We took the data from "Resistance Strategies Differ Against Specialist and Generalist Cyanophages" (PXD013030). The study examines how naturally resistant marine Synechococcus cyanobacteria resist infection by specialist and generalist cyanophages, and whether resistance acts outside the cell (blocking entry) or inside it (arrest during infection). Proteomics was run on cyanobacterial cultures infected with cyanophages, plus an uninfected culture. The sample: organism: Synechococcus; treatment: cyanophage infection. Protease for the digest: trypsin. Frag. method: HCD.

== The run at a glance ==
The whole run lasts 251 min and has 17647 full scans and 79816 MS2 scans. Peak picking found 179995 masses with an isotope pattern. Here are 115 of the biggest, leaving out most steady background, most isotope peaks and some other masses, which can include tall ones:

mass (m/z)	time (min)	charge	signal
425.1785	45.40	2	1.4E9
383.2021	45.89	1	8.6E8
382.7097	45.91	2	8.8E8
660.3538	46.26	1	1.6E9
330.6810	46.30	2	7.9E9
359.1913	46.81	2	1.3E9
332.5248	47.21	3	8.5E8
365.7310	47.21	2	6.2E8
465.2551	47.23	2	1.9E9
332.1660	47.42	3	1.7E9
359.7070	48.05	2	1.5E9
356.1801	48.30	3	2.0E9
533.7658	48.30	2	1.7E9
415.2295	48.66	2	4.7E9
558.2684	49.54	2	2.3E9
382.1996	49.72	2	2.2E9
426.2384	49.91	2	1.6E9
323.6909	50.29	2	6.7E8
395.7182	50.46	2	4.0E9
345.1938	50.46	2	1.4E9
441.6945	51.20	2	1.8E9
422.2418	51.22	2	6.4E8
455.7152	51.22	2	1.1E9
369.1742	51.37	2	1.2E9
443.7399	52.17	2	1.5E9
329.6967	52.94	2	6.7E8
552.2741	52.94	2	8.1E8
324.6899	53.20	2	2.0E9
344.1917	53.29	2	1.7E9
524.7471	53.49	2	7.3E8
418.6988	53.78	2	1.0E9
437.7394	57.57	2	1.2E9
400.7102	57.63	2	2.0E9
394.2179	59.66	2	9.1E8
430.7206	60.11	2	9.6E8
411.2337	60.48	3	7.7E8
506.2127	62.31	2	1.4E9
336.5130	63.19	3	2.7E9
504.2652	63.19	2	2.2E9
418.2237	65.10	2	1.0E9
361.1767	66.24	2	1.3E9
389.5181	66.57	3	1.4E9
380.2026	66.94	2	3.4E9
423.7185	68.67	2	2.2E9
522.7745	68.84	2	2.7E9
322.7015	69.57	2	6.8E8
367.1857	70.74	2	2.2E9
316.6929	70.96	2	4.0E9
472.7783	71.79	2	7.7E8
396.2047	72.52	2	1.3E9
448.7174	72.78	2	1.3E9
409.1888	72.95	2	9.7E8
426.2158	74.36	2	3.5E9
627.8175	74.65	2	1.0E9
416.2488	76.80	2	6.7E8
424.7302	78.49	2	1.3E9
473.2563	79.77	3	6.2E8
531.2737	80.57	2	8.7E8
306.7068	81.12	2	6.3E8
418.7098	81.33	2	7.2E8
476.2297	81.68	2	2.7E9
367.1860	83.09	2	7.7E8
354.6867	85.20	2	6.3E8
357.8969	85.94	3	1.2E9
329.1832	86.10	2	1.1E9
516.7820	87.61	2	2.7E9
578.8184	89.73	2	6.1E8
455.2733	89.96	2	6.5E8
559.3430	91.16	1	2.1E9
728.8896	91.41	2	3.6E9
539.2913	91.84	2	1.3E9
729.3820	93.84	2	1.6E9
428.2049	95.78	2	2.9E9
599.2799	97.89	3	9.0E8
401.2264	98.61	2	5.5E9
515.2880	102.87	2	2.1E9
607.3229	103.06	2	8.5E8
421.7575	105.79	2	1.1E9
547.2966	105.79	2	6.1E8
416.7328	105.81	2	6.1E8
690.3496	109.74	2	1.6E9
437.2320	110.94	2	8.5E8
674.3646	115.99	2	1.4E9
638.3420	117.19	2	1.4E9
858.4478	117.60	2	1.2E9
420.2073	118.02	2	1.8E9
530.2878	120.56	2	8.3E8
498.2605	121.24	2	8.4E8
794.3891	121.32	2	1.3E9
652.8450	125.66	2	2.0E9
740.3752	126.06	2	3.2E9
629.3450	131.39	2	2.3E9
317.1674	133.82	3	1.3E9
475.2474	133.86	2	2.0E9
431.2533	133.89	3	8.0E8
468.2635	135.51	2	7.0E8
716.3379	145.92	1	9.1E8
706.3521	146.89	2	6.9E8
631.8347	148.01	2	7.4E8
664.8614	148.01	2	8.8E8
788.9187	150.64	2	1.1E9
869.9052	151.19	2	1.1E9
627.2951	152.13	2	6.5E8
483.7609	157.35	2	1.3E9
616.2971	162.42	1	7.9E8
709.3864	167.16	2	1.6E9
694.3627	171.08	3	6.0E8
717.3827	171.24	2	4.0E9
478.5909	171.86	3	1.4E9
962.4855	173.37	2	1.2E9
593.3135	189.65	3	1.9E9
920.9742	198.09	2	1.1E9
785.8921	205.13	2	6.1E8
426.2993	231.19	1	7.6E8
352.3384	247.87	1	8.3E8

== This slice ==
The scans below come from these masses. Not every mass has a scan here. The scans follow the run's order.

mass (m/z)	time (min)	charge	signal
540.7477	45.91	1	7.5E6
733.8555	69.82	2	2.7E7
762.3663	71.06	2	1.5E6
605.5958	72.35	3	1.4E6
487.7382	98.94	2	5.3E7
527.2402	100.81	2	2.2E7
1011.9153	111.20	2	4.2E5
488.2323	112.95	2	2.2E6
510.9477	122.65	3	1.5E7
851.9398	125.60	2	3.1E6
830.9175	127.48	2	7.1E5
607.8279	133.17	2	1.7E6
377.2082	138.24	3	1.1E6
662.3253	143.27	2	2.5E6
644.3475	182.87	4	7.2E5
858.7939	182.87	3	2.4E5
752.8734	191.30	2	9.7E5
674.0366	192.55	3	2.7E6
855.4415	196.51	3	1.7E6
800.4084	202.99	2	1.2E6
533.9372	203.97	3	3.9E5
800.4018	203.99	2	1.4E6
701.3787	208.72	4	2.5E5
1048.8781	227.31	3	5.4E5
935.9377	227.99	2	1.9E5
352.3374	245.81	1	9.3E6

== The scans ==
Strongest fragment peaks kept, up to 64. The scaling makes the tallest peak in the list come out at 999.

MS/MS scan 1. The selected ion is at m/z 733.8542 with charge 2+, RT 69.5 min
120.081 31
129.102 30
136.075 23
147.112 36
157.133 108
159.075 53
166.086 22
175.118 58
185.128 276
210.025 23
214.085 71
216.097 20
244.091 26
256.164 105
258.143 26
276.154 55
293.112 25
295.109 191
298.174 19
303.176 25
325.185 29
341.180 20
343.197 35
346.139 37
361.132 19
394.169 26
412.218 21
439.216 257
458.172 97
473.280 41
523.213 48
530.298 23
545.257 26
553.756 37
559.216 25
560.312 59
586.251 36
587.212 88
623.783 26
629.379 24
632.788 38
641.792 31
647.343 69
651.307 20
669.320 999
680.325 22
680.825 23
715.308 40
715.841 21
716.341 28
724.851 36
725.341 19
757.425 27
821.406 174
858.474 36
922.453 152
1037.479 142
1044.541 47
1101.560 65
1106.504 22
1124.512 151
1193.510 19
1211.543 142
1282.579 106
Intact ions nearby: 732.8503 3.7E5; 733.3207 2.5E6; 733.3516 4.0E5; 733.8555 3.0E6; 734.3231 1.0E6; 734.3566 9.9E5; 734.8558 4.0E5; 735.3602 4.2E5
Peak assignments: a2 157.13, internal AS 159.08, y1 175.12, b2 185.13, b3 256.16, internal SGL 258.14, y2 303.18, b4-H2O 325.19, b4 343.20, internal ASSD 361.13, b5-H2O 412.22, y4 473.28, b6 545.26, y11-H2O(2+) 553.76, y5 560.31, y13-H2O(2+) 632.79, y13(2+) 641.79, y6 647.34, parent-H2O(2+) 724.85, parent-NH3(2+) 725.34, y8 821.41, y9 922.45, y10 1037.48, y11-H2O 1106.50, y11 1124.51, y12 1211.54, y13 1282.58
Peptide candidates:
1) LAASSDTSSSSGLQR (confident)

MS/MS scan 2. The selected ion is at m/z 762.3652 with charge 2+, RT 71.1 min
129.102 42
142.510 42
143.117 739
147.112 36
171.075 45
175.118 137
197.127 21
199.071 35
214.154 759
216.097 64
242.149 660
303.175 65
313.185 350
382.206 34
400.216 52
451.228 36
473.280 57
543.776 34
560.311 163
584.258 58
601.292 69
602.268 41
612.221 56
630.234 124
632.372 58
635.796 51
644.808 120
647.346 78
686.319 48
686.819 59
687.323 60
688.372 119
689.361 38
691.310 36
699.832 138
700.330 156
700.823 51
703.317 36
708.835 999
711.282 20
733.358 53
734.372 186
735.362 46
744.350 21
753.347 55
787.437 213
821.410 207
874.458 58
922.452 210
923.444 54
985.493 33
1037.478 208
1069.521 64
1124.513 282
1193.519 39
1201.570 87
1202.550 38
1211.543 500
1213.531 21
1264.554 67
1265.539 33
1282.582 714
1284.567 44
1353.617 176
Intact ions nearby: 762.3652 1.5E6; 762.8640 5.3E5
Compared with scan 1, this peptide measures about 57.02 Da heavier. Recurring here: that scan's y5, y6, y8, y9, y10, y11, y12 and y13. Shifted by that mass: scan 1's b2 to 242.15, b3 to 313.19, b4 to 400.22, b6 to 602.27.
Peak assignments: a1 143.12, y1 175.12, a2 214.15, b2 242.15, y2 303.18, b3 313.19, b4-H2O 382.21, b4 400.22, y4 473.28, y5 560.31, b6-H2O 584.26, b6 602.27, y6 647.35, b7 703.32, y7 734.37, y8 821.41, y9 922.45, y10 1037.48, y11 1124.51, y12 1211.54, y13 1282.58, y14 1353.62
Peptide candidates:
1) [+57.0215]-LAASSDTSSSSGLQR (probable)

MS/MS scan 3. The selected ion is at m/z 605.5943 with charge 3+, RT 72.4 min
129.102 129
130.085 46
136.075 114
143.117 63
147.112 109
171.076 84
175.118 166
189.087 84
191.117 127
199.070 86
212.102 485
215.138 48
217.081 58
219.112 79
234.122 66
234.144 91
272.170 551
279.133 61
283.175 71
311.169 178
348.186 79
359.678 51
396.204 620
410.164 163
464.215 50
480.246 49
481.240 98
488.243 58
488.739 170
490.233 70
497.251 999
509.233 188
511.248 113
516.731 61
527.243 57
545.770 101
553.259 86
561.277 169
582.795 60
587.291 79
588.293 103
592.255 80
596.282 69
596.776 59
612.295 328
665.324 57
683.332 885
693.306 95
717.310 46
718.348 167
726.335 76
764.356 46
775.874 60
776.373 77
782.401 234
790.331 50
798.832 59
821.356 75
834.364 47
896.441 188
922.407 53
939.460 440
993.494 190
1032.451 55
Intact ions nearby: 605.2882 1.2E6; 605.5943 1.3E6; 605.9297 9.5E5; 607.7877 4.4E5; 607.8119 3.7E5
Peak assignments: no assignments
Peptide candidates: no peptide assigned

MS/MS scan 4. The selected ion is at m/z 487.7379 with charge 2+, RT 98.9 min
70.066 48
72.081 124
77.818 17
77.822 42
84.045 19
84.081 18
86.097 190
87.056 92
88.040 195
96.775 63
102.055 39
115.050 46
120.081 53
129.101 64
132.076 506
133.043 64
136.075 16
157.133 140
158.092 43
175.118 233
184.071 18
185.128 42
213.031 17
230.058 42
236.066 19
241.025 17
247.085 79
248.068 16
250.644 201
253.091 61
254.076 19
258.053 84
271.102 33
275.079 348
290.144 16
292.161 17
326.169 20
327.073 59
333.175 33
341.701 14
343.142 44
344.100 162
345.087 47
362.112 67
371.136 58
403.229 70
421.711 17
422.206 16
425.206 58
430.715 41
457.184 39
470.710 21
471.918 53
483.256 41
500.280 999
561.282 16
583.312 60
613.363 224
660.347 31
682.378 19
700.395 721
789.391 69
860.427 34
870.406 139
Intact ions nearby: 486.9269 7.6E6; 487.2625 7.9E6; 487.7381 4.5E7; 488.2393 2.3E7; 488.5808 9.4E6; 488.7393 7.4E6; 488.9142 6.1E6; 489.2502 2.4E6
Peak assignments: immonium P 70.07, immonium L/I 86.10, a1 87.06, immonium D 88.04, immonium C(cam) 133.04, y1-NH3 158.09, y1 175.12, internal C[+57.0215]S-H2O 230.06, a2 247.09, internal C[+57.0215]S 248.07, y4(2+) 250.64, b2-NH3 258.05, b2 275.08, y2 290.14, internal PLD 326.17, b3-H2O 344.10, b3-NH3 345.09, b3 362.11, y3 403.23, y7-H2O(2+) 421.71, y7-NH3(2+) 422.21, y7(2+) 430.72, b4-H2O 457.18, y4-NH3 483.26, y4 500.28, y5 613.36, y6-H2O 682.38, y6 700.40, y7 860.43
Peptide candidates:
1) NC[+57.0215]SLPLDR (confident)

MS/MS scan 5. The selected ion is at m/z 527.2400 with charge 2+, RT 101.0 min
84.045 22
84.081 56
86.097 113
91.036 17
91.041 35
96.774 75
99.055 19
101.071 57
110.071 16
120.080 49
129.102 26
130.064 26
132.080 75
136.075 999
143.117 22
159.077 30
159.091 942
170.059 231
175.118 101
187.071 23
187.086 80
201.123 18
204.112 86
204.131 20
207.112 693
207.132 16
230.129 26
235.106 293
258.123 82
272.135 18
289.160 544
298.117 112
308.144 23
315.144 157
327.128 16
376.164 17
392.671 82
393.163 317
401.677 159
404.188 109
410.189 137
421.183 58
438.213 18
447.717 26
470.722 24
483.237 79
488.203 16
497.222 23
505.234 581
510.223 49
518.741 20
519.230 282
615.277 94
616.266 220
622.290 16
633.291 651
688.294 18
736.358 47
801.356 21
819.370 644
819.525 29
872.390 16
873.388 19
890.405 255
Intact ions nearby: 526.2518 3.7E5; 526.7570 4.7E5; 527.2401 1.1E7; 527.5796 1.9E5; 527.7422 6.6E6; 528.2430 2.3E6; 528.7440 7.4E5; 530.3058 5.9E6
Peak assignments: immonium Q-NH3 84.05, immonium Q 101.07, immonium Y 136.08, immonium W 159.09, y1 175.12, a2 207.11, internal AW-CO 230.13, b2 235.11, internal AW 258.12, y2-NH3 272.14, y2 289.16, y5-H2O(2+) 308.14, internal WQ 315.14, y6-NH3(2+) 401.68, y3 404.19, y6(2+) 410.19, b3 421.18, y4-NH3 488.20, y4 505.23, y5-H2O 615.28, y5-NH3 616.27, y5 633.29, y6-H2O 801.36, y6 819.37, y7-H2O 872.39, y7-NH3 873.39, y7 890.41
Peptide candidates:
1) YAWQTDNR (confident)

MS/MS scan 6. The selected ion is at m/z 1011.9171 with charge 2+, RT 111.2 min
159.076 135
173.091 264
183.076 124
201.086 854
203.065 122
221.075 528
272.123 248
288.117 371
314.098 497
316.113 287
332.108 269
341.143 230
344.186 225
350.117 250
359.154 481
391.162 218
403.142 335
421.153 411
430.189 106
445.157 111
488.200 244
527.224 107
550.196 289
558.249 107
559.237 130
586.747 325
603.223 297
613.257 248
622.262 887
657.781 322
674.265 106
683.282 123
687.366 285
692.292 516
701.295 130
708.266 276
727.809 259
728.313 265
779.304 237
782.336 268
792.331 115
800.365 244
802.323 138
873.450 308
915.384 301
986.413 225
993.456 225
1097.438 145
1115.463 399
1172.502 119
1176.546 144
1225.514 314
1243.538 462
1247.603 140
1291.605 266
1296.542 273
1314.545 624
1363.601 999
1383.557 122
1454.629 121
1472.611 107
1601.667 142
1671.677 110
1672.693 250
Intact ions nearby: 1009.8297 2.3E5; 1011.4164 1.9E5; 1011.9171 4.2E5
Peak assignments: internal SA 159.08, internal AE-CO 173.09, internal AE-H2O 183.08, internal AE 201.09, y2-H2O 203.07, y2 221.08, internal AEA 272.12, internal SAE 288.12, internal DAE 316.11, y3-H2O 332.11, y3 350.12, internal ASAE 359.15, b4 391.16, y4-H2O 403.14, y4 421.15, internal EAED 445.16, b6-H2O 527.22, y5 550.20, y6-H2O 603.22, y7 708.27, y8 779.30, b9-H2O 782.34, b9 800.37, b10 915.38, b11 986.41, b12-H2O 1097.44, b12 1115.46, b14-H2O 1225.51, b15-H2O 1296.54, b15 1314.55, b16-H2O 1383.56, b17-H2O 1454.63, b17 1472.61, b18 1601.67, b19 1672.69
Peptide candidates:
1) VSM[+15.9949]GPGPSADAEGAASAEAEDS selected as M+1 (probable)
2) VSMGP[+15.9949]GPSADAEGAASAEAEDS selected as M+1 (unlikely)
Too few site-determining ions to place the modification firmly.

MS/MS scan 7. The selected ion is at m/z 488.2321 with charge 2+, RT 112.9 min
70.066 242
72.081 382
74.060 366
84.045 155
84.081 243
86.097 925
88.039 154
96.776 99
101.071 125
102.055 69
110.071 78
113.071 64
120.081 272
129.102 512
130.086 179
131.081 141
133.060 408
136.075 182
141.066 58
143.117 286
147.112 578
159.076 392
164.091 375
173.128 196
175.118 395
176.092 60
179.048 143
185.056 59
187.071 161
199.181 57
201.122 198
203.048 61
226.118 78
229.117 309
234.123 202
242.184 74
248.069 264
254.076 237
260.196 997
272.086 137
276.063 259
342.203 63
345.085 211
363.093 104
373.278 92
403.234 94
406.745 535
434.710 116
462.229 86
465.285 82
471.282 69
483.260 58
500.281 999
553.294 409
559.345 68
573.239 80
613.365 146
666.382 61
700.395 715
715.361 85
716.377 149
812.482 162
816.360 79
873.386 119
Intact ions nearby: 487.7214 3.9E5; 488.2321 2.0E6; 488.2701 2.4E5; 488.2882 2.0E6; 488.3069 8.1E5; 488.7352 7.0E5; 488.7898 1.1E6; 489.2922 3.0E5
Against scan 4, this peptide measures about 0.99 Da heavier. Shared peaks include that scan's y1, y4, y5 and y6. Moved by the same mass: that scan's b2 to 276.06, b3 to 363.09.
Peak assignments: immonium P 70.07, immonium L/I 86.10, a1 88.04, y1 175.12, a2 248.07, b2 276.06, b3-H2O 345.09, b3 363.09, y4 500.28, y5 613.37, y6 700.40
Peptide candidates:
1) N[+0.9840]C[+57.0215]SLPLDR (confident)

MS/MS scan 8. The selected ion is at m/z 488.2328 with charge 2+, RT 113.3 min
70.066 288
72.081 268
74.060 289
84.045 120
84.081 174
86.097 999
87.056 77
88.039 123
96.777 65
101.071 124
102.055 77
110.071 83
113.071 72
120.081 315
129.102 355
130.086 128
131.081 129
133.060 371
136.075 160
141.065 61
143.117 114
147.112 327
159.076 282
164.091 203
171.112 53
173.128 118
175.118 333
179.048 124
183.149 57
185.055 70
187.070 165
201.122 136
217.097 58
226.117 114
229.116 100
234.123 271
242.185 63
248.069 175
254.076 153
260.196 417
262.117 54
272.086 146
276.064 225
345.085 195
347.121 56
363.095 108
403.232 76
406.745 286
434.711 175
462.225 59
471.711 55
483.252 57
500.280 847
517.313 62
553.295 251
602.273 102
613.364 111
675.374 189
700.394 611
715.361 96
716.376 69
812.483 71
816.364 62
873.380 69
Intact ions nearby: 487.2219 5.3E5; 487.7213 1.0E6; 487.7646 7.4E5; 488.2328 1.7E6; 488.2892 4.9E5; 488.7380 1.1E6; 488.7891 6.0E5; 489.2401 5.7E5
Same precursor as scan 7 and at about the same time. Recurring here: scan 7's b2, b3, y1, y4, y5 and y6.
Peak assignments: immonium P 70.07, immonium L/I 86.10, a1 88.04, y1 175.12, a2 248.07, b2 276.06, b3-H2O 345.09, b3 363.10, y3 403.23, y4-NH3 483.25, y4 500.28, y5 613.36, y6 700.39
Peptide candidates:
1) N[+0.9840]C[+57.0215]SLPLDR (confident)

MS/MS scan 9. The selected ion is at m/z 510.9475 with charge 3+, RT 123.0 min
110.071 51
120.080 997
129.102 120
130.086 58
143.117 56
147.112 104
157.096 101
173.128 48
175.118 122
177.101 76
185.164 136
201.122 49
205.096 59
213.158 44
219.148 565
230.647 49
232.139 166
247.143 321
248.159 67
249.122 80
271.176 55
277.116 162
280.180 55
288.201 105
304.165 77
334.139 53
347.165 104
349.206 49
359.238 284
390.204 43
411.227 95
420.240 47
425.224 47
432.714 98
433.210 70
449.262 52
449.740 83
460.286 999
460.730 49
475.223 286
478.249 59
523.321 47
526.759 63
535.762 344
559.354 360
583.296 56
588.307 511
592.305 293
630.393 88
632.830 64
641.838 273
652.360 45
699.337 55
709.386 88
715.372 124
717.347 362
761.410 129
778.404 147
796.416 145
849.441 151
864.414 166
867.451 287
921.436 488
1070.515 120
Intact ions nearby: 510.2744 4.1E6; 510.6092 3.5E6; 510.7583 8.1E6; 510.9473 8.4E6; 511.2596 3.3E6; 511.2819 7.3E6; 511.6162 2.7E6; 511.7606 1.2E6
Peak assignments: immonium H 110.07, immonium F 120.08, y1-H2O 129.10, y1-NH3 130.09, y1 147.11, a2 219.15, b2 247.14, y2 248.16, y3 349.21, y4 420.24, b9-NH3(2+) 433.21, y9(2+) 449.74, y10(2+) 478.25, y11-H2O(2+) 526.76, y11(2+) 535.76, y12-H2O(2+) 583.30, y12(2+) 592.31, y13(2+) 641.84, y14(2+) 715.37, y8 761.41, y11 1070.52
Peptide candidates:
1) VFVIN[+0.9840]GHGGNIATTK selected as M+2 (probable)

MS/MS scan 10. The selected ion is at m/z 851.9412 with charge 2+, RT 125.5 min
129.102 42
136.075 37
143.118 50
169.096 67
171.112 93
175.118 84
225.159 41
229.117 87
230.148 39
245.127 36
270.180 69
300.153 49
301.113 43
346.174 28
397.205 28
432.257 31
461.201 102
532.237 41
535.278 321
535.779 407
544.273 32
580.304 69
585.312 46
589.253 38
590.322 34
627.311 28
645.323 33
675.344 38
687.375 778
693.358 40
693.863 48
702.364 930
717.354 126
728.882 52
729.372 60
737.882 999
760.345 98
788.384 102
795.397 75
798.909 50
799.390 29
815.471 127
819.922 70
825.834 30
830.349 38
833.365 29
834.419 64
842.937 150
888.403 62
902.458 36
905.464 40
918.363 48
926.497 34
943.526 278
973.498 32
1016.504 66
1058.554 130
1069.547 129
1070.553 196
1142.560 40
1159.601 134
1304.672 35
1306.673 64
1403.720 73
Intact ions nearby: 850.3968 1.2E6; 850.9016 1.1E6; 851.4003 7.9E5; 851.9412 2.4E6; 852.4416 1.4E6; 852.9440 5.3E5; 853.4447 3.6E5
Peak assignments: internal GL-CO 143.12, internal AP 169.10, internal GL 171.11, y1 175.12, b2 229.12, internal PF 245.13, b3 300.15, internal PFT 346.17, b4 397.21, y4 432.26, internal PFTD 461.20, b5 544.27, y11(2+) 580.30, y6 590.32, b6-H2O 627.31, b6 645.32, y7 687.38, y13-H2O(2+) 693.36, y13-H2O(2+) 13C 693.86, y13(2+) 702.36, internal PFTDQK 717.35, y14-H2O(2+) 728.88, y14-NH3(2+) 729.37, y14(2+) 737.88, b7 760.35, y15(2+) 795.40, y8 815.47, parent-H2O(2+) 842.94, b8 888.40, y9-NH3 926.50, y9 943.53, b9 1016.50, y10 1058.55, y11 1159.60, y12 1306.67, y13 1403.72
Peptide candidates:
1) LDAPFTDQKPGTSGLR (confident)

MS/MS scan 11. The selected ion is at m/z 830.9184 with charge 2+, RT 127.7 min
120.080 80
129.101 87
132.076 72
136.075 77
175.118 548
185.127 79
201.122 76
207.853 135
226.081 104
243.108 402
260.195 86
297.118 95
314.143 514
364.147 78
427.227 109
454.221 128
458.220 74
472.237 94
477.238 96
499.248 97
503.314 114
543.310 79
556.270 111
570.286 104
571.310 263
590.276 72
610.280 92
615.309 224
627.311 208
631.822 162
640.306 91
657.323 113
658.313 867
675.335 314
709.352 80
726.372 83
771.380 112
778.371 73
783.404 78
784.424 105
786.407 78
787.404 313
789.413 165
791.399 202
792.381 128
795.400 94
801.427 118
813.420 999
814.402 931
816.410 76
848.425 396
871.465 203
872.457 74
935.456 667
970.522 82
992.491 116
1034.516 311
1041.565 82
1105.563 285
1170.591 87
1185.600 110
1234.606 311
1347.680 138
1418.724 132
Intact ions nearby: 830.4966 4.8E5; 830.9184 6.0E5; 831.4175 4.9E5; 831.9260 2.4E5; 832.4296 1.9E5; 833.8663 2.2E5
Peak assignments: y1 175.12, internal AL 185.13, b2-NH3 226.08, b2 243.11, b3-NH3 297.12, b3 314.14, b4 427.23, b5 556.27, b6-NH3 610.28, b6 627.31, b7-NH3 709.35, b7 726.37, y8-CH4SO 784.42, y7 791.40, b8-H2O 795.40, y8 848.43, y9-CH4SO 871.47, y9 935.46, y10-CH4SO 970.52, y10 1034.52, y11-CH4SO 1041.57, y11 1105.56, y12 1234.61, y13 1347.68, y14 1418.72
Peptide candidates:
1) NQALEAVSGPSM[+15.9949]TLAR (confident)

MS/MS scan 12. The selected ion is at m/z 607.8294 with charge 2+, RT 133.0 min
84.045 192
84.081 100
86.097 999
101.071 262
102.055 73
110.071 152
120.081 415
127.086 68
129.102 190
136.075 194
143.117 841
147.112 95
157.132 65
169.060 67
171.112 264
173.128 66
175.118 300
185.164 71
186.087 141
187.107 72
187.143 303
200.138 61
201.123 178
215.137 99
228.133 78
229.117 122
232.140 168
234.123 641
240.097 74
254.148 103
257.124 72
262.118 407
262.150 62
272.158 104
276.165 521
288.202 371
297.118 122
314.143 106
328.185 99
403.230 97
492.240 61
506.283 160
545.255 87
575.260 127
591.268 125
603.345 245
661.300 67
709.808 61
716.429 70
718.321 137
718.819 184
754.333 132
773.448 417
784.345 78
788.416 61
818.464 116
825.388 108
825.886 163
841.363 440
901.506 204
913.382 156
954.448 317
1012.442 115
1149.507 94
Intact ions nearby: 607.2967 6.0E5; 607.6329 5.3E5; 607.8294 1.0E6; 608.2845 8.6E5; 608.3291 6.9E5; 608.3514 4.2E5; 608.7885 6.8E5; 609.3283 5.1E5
Peak assignments: immonium Q-NH3 84.05, immonium L/I 86.10, immonium Q 101.07, b2-NH3 169.06, y1 175.12, b2 186.09, y2 288.20, b3-NH3 297.12, b3 314.14, y3 403.23, y9-H2O(2+) 506.28, y5 603.35, y6 716.43, y7 773.45, y8 901.51
Peptide candidates:
1) ANQQGLSIDLR (confident)
Looks chimeric with: GITINTAHVEYETDTR (3+), giving b2 171.11, b3 272.16, y2 276.17, y4 492.24, y6 784.35, y7 913.38, y9 1149.51

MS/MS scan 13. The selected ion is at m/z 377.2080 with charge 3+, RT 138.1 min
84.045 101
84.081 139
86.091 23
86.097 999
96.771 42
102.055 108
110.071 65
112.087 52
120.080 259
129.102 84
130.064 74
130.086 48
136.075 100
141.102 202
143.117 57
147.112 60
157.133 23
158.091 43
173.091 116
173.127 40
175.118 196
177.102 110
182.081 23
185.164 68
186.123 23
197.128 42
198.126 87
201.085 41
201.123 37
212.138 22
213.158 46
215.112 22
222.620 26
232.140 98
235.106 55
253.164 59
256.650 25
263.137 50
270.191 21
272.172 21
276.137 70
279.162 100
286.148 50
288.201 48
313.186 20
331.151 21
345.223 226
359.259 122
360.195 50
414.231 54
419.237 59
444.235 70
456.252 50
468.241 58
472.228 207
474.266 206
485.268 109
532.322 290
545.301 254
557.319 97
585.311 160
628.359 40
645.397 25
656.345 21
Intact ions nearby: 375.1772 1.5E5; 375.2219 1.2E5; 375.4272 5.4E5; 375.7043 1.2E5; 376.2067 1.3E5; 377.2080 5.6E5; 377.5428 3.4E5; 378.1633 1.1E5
Peak assignments: immonium E-H2O 84.05, immonium L/I 86.10, immonium E 102.06, immonium R-NH3 112.09, y1-NH3 158.09, internal AE-CO 173.09, y1 175.12, internal AE 201.09, y2-NH3 215.11, y2 232.14, b2 286.15, y3 345.22, a3 444.24, y4-H2O 456.25, b3 472.23, y4 474.27, y5 545.30, a4 557.32, b4 585.31, b5 656.35
Peptide candidates:
1) REWIAELGR (confident)

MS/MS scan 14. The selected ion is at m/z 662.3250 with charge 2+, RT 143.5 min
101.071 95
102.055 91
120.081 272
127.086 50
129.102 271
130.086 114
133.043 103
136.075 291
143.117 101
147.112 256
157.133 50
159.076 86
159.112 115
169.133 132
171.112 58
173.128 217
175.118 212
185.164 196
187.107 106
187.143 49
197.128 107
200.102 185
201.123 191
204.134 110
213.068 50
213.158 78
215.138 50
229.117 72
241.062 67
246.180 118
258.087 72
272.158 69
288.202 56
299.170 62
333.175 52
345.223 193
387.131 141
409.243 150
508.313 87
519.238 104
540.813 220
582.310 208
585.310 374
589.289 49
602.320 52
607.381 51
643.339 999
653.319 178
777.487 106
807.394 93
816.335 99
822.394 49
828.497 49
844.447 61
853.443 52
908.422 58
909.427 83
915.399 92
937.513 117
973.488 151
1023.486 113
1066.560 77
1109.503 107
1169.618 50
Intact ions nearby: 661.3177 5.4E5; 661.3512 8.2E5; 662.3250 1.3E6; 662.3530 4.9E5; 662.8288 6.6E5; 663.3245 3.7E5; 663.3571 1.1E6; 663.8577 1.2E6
Peak assignments: immonium E 102.06, y1-H2O 129.10, y1-NH3 130.09, a1 133.04, immonium Y 136.08, y1 147.11, y2 246.18, b2 258.09, b3 387.13, y3 409.24, y4 508.31, y10(2+) 582.31, y5 607.38, parent-H2O(2+) 653.32, y7 777.49, b7 816.34, b8 915.40, y8 937.51, y9 1066.56
Peptide candidates:
1) C[+57.0215]PEC[+57.0215]GLVVYVK (confident)

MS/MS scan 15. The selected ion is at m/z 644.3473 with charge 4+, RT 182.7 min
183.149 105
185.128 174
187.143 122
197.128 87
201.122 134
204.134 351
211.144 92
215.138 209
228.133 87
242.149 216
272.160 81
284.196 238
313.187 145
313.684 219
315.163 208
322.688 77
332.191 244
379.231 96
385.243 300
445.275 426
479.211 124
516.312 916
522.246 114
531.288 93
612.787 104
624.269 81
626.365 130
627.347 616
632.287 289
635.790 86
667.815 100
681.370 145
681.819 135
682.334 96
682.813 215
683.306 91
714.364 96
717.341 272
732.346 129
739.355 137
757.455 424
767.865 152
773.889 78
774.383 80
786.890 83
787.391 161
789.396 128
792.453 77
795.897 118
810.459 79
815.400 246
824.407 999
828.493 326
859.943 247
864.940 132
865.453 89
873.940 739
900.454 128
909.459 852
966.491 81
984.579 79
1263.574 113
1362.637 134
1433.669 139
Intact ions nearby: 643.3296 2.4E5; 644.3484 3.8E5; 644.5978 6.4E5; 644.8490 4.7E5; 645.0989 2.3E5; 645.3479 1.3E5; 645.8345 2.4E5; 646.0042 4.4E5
Peak assignments: internal PI-CO 183.15, internal AL 185.13, internal LT-CO 187.14, internal LT-H2O 197.13, y2 204.13, internal PI 211.14, internal LT 215.14, internal GVA 228.13, internal LQ 242.15, b3 284.20, internal ALQ 313.19, y3-NH3 315.16, y6(2+) 322.69, y3 332.19, y7(2+) 379.23, b4 385.24, y4 445.28, y5 516.31, y6-NH3 627.35, b13(2+) 714.36, y7 757.46, b14-H2O(2+) 786.89, b14-NH3(2+) 787.39, b14(2+) 795.90, b15-H2O(2+) 815.40, b15(2+) 824.41, y8 828.49, b16-H2O(2+) 864.94, b16(2+) 873.94, b17-H2O(2+) 900.45, b17(2+) 909.46, y10 984.58
Peptide candidates:
1) GLLTPIEQHHAETYGVALQALQGK (confident)

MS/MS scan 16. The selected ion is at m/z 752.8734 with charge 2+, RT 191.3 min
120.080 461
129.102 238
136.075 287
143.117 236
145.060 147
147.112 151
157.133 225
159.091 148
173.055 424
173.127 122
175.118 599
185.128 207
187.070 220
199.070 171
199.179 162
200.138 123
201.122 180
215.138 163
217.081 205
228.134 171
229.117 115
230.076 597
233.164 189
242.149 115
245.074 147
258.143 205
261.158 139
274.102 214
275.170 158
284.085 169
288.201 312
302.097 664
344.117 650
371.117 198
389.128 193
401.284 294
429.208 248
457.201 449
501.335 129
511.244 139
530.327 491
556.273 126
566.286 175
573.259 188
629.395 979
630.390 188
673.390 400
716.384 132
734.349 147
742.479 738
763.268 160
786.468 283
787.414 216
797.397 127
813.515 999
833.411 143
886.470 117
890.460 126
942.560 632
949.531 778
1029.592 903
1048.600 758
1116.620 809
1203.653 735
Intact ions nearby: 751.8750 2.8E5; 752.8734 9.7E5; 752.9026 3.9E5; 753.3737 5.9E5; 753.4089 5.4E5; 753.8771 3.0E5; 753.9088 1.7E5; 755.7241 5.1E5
Peak assignments: a2 145.06, internal AI-CO 157.13, b2 173.06, y1 175.12, internal AI 185.13, internal GE 187.07, internal ES-H2O 199.07, internal VE-CO 201.12, internal ES 217.08, internal VE 229.12, a3 274.10, b3-H2O 284.09, y2 288.20, b3 302.10, b4-H2O 371.12, b4 389.13, y3 401.28, y4 530.33, y5 629.40, y6 742.48, b8 763.27, y7 813.52, y8 942.56, y9 1029.59, y10 1116.62, y11 1203.65
Peptide candidates:
1) DGESSSEAIVELIR (confident)

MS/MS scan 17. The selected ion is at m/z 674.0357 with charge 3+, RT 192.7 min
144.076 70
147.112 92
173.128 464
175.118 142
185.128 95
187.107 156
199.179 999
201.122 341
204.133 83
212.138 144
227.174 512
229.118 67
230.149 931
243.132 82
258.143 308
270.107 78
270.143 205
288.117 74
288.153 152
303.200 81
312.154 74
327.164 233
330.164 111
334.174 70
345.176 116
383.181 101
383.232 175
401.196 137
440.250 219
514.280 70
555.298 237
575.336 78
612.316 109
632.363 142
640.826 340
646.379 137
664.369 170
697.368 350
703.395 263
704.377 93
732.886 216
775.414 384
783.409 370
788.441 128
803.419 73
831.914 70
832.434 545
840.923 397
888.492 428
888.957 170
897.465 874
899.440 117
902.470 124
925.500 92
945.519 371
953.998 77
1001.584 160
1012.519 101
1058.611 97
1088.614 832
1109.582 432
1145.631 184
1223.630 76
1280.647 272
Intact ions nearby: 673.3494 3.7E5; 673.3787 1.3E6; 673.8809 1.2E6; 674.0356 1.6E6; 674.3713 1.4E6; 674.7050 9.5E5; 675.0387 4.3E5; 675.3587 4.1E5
Peak assignments: y1 175.12, internal AI 185.13, a2 199.18, internal LD-CO 201.12, b2 227.17, internal LD 229.12, internal DTA-H2O 270.11, internal DTA 288.12, internal LDT-H2O 312.15, internal LDT 330.16, y9(2+) 555.30, y10(2+) 612.32, y11(2+) 640.83, y12(2+) 697.37, y13(2+) 732.89, y14(2+) 783.41, y6 788.44, y15-H2O(2+) 831.91, y15(2+) 840.92, y16-NH3(2+) 888.96, y16(2+) 897.47, y7 925.50, y17(2+) 954.00, y9 1109.58, y10 1223.63, y11 1280.65
Peptide candidates:
1) LILDTAIGNPSHC[+57.0215]LNLLR (confident)

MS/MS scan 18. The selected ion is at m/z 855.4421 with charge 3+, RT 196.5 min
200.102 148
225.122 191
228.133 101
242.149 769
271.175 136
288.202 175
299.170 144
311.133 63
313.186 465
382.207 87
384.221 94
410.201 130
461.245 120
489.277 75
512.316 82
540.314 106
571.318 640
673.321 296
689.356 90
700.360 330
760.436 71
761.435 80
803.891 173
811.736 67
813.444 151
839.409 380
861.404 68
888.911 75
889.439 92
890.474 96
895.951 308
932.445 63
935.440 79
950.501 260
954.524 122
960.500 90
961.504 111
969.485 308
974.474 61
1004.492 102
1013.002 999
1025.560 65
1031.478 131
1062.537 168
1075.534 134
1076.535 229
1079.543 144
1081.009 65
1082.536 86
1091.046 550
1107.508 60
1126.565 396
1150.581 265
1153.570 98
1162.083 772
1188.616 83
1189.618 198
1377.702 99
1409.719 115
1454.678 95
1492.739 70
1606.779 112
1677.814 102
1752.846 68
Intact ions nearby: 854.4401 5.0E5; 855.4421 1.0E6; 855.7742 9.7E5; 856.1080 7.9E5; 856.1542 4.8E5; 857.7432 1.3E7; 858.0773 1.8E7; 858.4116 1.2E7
Peak assignments: internal QA 200.10, b2-NH3 225.12, internal NI 228.13, b2 242.15, y2-NH3 271.18, y2 288.20, internal LAN 299.17, b3 313.19, b4 384.22, a6 512.32, b6 540.31, y5 571.32, y12(2+) 689.36, y6 700.36, y14(2+) 803.89, y7 813.44, y15(2+) 839.41, y16(2+) 895.95, y8 950.50, y17(2+) 969.49, y18-NH3(2+) 1004.49, y18(2+) 1013.00, y19(2+) 1062.54, y9 1079.54, y20-NH3(2+) 1082.54, y20(2+) 1091.05, y21(2+) 1126.57, y10 1150.58, y22-NH3(2+) 1153.57, y22(2+) 1162.08, y12 1377.70, y13 1492.74, y14 1606.78, y15 1677.81
Peptide candidates:
1) LQAAGVSFLANDNIAEHIEPGELR (confident)

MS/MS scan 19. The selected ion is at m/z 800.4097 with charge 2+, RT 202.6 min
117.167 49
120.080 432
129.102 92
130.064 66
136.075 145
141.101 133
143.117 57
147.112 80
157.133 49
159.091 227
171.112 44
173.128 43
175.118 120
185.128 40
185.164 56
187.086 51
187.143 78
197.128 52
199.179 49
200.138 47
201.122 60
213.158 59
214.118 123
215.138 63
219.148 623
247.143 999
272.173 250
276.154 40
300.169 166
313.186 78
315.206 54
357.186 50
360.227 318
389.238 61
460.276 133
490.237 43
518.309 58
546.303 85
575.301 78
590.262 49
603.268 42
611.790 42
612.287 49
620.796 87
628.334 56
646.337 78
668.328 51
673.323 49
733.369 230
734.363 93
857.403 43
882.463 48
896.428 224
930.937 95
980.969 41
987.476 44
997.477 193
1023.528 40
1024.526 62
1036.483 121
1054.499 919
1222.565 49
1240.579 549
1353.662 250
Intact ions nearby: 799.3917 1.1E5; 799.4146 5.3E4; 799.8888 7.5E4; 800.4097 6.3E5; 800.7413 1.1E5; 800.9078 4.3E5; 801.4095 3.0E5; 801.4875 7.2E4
Peak assignments: immonium F 120.08, y1-H2O 129.10, immonium Y 136.08, y1 147.11, internal AL-CO 157.13, immonium W 159.09, internal AL 185.13, internal VL-CO 185.16, internal VL 213.16, a2 219.15, b2 247.14, internal LW-CO 272.17, y2 276.15, internal LW 300.17, b3 360.23, y3 389.24, y4 460.28, y9-H2O(2+) 490.24, a4 518.31, b4 546.30, y5 575.30, y11-H2O(2+) 611.79, y11-H2O(2+) 13C 612.29, y11(2+) 620.80, y6 646.34, y12-H2O(2+) 668.33, y7 733.37, y8 896.43, y9 997.48, y10-H2O 1036.48, y10 1054.50, y11-H2O 1222.57, y11 1240.58, y12 1353.66
Peptide candidates:
1) FVLWGTYSADALEK (probable)

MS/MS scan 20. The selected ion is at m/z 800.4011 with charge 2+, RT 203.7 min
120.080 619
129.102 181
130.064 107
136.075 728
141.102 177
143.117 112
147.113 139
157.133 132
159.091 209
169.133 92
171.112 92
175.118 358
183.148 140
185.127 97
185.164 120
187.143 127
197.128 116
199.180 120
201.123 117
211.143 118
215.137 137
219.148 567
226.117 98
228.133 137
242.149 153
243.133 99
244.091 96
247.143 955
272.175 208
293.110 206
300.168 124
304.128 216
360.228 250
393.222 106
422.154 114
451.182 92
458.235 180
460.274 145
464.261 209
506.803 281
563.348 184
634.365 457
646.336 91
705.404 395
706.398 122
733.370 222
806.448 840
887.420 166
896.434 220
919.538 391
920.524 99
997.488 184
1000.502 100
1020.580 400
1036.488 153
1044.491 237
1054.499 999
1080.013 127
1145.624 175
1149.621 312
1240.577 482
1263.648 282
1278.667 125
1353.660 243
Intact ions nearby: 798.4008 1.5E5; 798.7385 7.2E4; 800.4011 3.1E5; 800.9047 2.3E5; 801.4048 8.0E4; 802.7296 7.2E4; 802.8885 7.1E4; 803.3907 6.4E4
The same precursor as scan 19. Recurring here: that scan's y4, y6, y7, y8, y9, y10, y11 and y12.
Peak assignments: immonium F 120.08, y1-H2O 129.10, immonium Y 136.08, y1 147.11, internal AL-CO 157.13, immonium W 159.09, internal AL 185.13, internal LE-CO 215.14, a2 219.15, internal LE 243.13, b2 247.14, internal LW-CO 272.18, internal LW 300.17, b3 360.23, internal LWGT 458.24, y4 460.27, y6 646.34, y7 733.37, y8 896.43, y9 997.49, y10-H2O 1036.49, y10 1054.50, y11 1240.58, y12 1353.66
Peptide candidates:
1) FVLWGTYSADALEK (confident)

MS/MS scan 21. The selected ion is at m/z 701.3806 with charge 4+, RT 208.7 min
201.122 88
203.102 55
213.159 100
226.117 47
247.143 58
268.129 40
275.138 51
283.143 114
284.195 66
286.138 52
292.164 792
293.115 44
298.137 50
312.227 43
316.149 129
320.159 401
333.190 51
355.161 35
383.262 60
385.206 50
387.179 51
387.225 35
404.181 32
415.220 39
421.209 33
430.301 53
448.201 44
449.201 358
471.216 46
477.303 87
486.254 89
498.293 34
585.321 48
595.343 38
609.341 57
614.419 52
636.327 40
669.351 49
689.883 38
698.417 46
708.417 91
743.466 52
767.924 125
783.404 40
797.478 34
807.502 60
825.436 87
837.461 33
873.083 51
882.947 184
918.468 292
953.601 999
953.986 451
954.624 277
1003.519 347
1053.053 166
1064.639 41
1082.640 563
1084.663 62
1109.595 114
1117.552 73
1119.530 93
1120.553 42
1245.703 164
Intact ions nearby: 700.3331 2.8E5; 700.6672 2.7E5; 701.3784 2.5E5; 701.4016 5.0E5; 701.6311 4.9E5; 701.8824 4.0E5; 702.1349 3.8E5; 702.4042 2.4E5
Peak assignments: b2 201.12, internal VL 213.16, internal PQ 226.12, internal AVL 284.20, internal DVA 286.14, b3-H2O 298.14, internal VLV 312.23, b3 316.15, internal VAVL 383.26, internal DVAV 385.21, a4 387.23, b4 415.22, b5 486.25, b6 585.32, y18(3+) 636.33, y19(3+) 669.35, y12(2+) 689.88, y14(2+) 767.92, y7 783.40, b8 797.48, y15(2+) 825.44, y16(2+) 882.95, y17(2+) 918.47, y18(2+) 953.99, y19(2+) 1003.52, y20(2+) 1053.05, y21(2+) 1109.60
Peptide candidates:
1) VTDVAVLVVAADDGVRPQTLEAISHAR (confident)

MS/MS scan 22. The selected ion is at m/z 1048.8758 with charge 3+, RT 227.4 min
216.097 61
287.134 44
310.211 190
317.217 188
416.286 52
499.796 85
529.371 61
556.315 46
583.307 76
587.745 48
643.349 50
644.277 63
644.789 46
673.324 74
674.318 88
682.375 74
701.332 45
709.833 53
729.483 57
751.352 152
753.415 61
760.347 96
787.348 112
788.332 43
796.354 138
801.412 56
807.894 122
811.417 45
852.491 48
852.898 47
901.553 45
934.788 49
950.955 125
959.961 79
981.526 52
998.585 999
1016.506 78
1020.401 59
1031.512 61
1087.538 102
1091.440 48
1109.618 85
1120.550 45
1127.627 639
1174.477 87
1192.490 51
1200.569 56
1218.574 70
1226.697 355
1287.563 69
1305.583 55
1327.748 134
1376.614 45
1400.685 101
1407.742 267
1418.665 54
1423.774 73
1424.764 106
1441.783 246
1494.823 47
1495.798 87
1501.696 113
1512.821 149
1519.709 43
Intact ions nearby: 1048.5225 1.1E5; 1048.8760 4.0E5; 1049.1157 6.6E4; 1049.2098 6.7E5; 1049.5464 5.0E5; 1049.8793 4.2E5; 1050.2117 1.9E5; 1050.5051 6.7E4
Peak assignments: internal NT 216.10, internal ANT 287.13, b3-H2O 310.21, y3 317.22, y4 416.29, y10(2+) 499.80, y5 529.37, b5 556.32, internal PGDTVL 583.31, b6 643.35, y7 729.48, b8 801.41, y10 998.59, b11 1016.51, b12 1087.54, y11-H2O 1109.62, y11 1127.63, b13-H2O 1200.57, b13 1218.57, y12 1226.70, y13 1327.75, y29-NH3(2+) 1400.69, b15 1418.67, y14-H2O 1423.77, y14-NH3 1424.76, y14 1441.78, y15-H2O 1494.82, y15-NH3 1495.80, b16-H2O 1501.70, y15 1512.82, b16 1519.71
Peptide candidates:
1) LTLPMSGTGSAAMEATLANTVEPGDTVLVAVK (confident)

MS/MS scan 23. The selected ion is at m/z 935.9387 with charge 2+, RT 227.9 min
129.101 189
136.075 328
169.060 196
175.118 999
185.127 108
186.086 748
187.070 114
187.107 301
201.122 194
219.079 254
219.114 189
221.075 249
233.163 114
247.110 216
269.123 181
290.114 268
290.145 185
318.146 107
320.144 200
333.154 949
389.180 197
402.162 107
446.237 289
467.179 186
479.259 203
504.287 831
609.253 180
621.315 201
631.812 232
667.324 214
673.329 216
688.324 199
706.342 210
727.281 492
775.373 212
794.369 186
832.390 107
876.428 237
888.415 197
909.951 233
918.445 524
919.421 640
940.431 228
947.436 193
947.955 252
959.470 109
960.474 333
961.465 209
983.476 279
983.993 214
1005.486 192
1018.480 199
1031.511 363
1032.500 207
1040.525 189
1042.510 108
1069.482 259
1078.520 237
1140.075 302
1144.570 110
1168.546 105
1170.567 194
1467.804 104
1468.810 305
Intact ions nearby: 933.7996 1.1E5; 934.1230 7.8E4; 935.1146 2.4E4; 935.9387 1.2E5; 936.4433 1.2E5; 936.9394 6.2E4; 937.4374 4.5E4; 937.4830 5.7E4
Peak assignments: b2-NH3 169.06, b2 186.09, y2 221.08, internal AAM[+15.9949] 290.11, internal AM[+15.9949]V 318.15, y3 320.14, b3 333.15, b4 446.24, y4 467.18, y6 609.25
Peptide candidates:
1) GQFISTSEIDALAAM[+15.9949]VSD (probable)

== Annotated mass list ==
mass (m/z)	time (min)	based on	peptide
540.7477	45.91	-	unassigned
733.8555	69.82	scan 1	LAASSDTSSSSGLQR
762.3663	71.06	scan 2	[+57.0215]-LAASSDTSSSSGLQR
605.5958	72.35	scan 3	unassigned
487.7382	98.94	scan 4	NC[+57.0215]SLPLDR
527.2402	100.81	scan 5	YAWQTDNR
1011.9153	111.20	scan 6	VSM[+15.9949]GPGPSADAEGAASAEAEDS selected as M+1 (site uncertain)
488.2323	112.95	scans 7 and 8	N[+0.9840]C[+57.0215]SLPLDR
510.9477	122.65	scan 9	VFVIN[+0.9840]GHGGNIATTK selected as M+2
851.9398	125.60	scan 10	LDAPFTDQKPGTSGLR
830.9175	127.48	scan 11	NQALEAVSGPSM[+15.9949]TLAR
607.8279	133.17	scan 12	ANQQGLSIDLR
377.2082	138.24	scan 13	REWIAELGR
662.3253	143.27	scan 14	C[+57.0215]PEC[+57.0215]GLVVYVK
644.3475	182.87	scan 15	GLLTPIEQHHAETYGVALQALQGK
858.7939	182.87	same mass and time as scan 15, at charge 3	GLLTPIEQHHAETYGVALQALQGK
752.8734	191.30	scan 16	DGESSSEAIVELIR
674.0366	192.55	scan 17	LILDTAIGNPSHC[+57.0215]LNLLR
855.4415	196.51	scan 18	LQAAGVSFLANDNIAEHIEPGELR
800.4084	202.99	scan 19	FVLWGTYSADALEK
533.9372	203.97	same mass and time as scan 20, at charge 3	FVLWGTYSADALEK
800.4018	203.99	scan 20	FVLWGTYSADALEK
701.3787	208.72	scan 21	VTDVAVLVVAADDGVRPQTLEAISHAR
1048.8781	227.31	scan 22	LTLPMSGTGSAAMEATLANTVEPGDTVLVAVK
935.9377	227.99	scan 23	GQFISTSEIDALAAM[+15.9949]VSD
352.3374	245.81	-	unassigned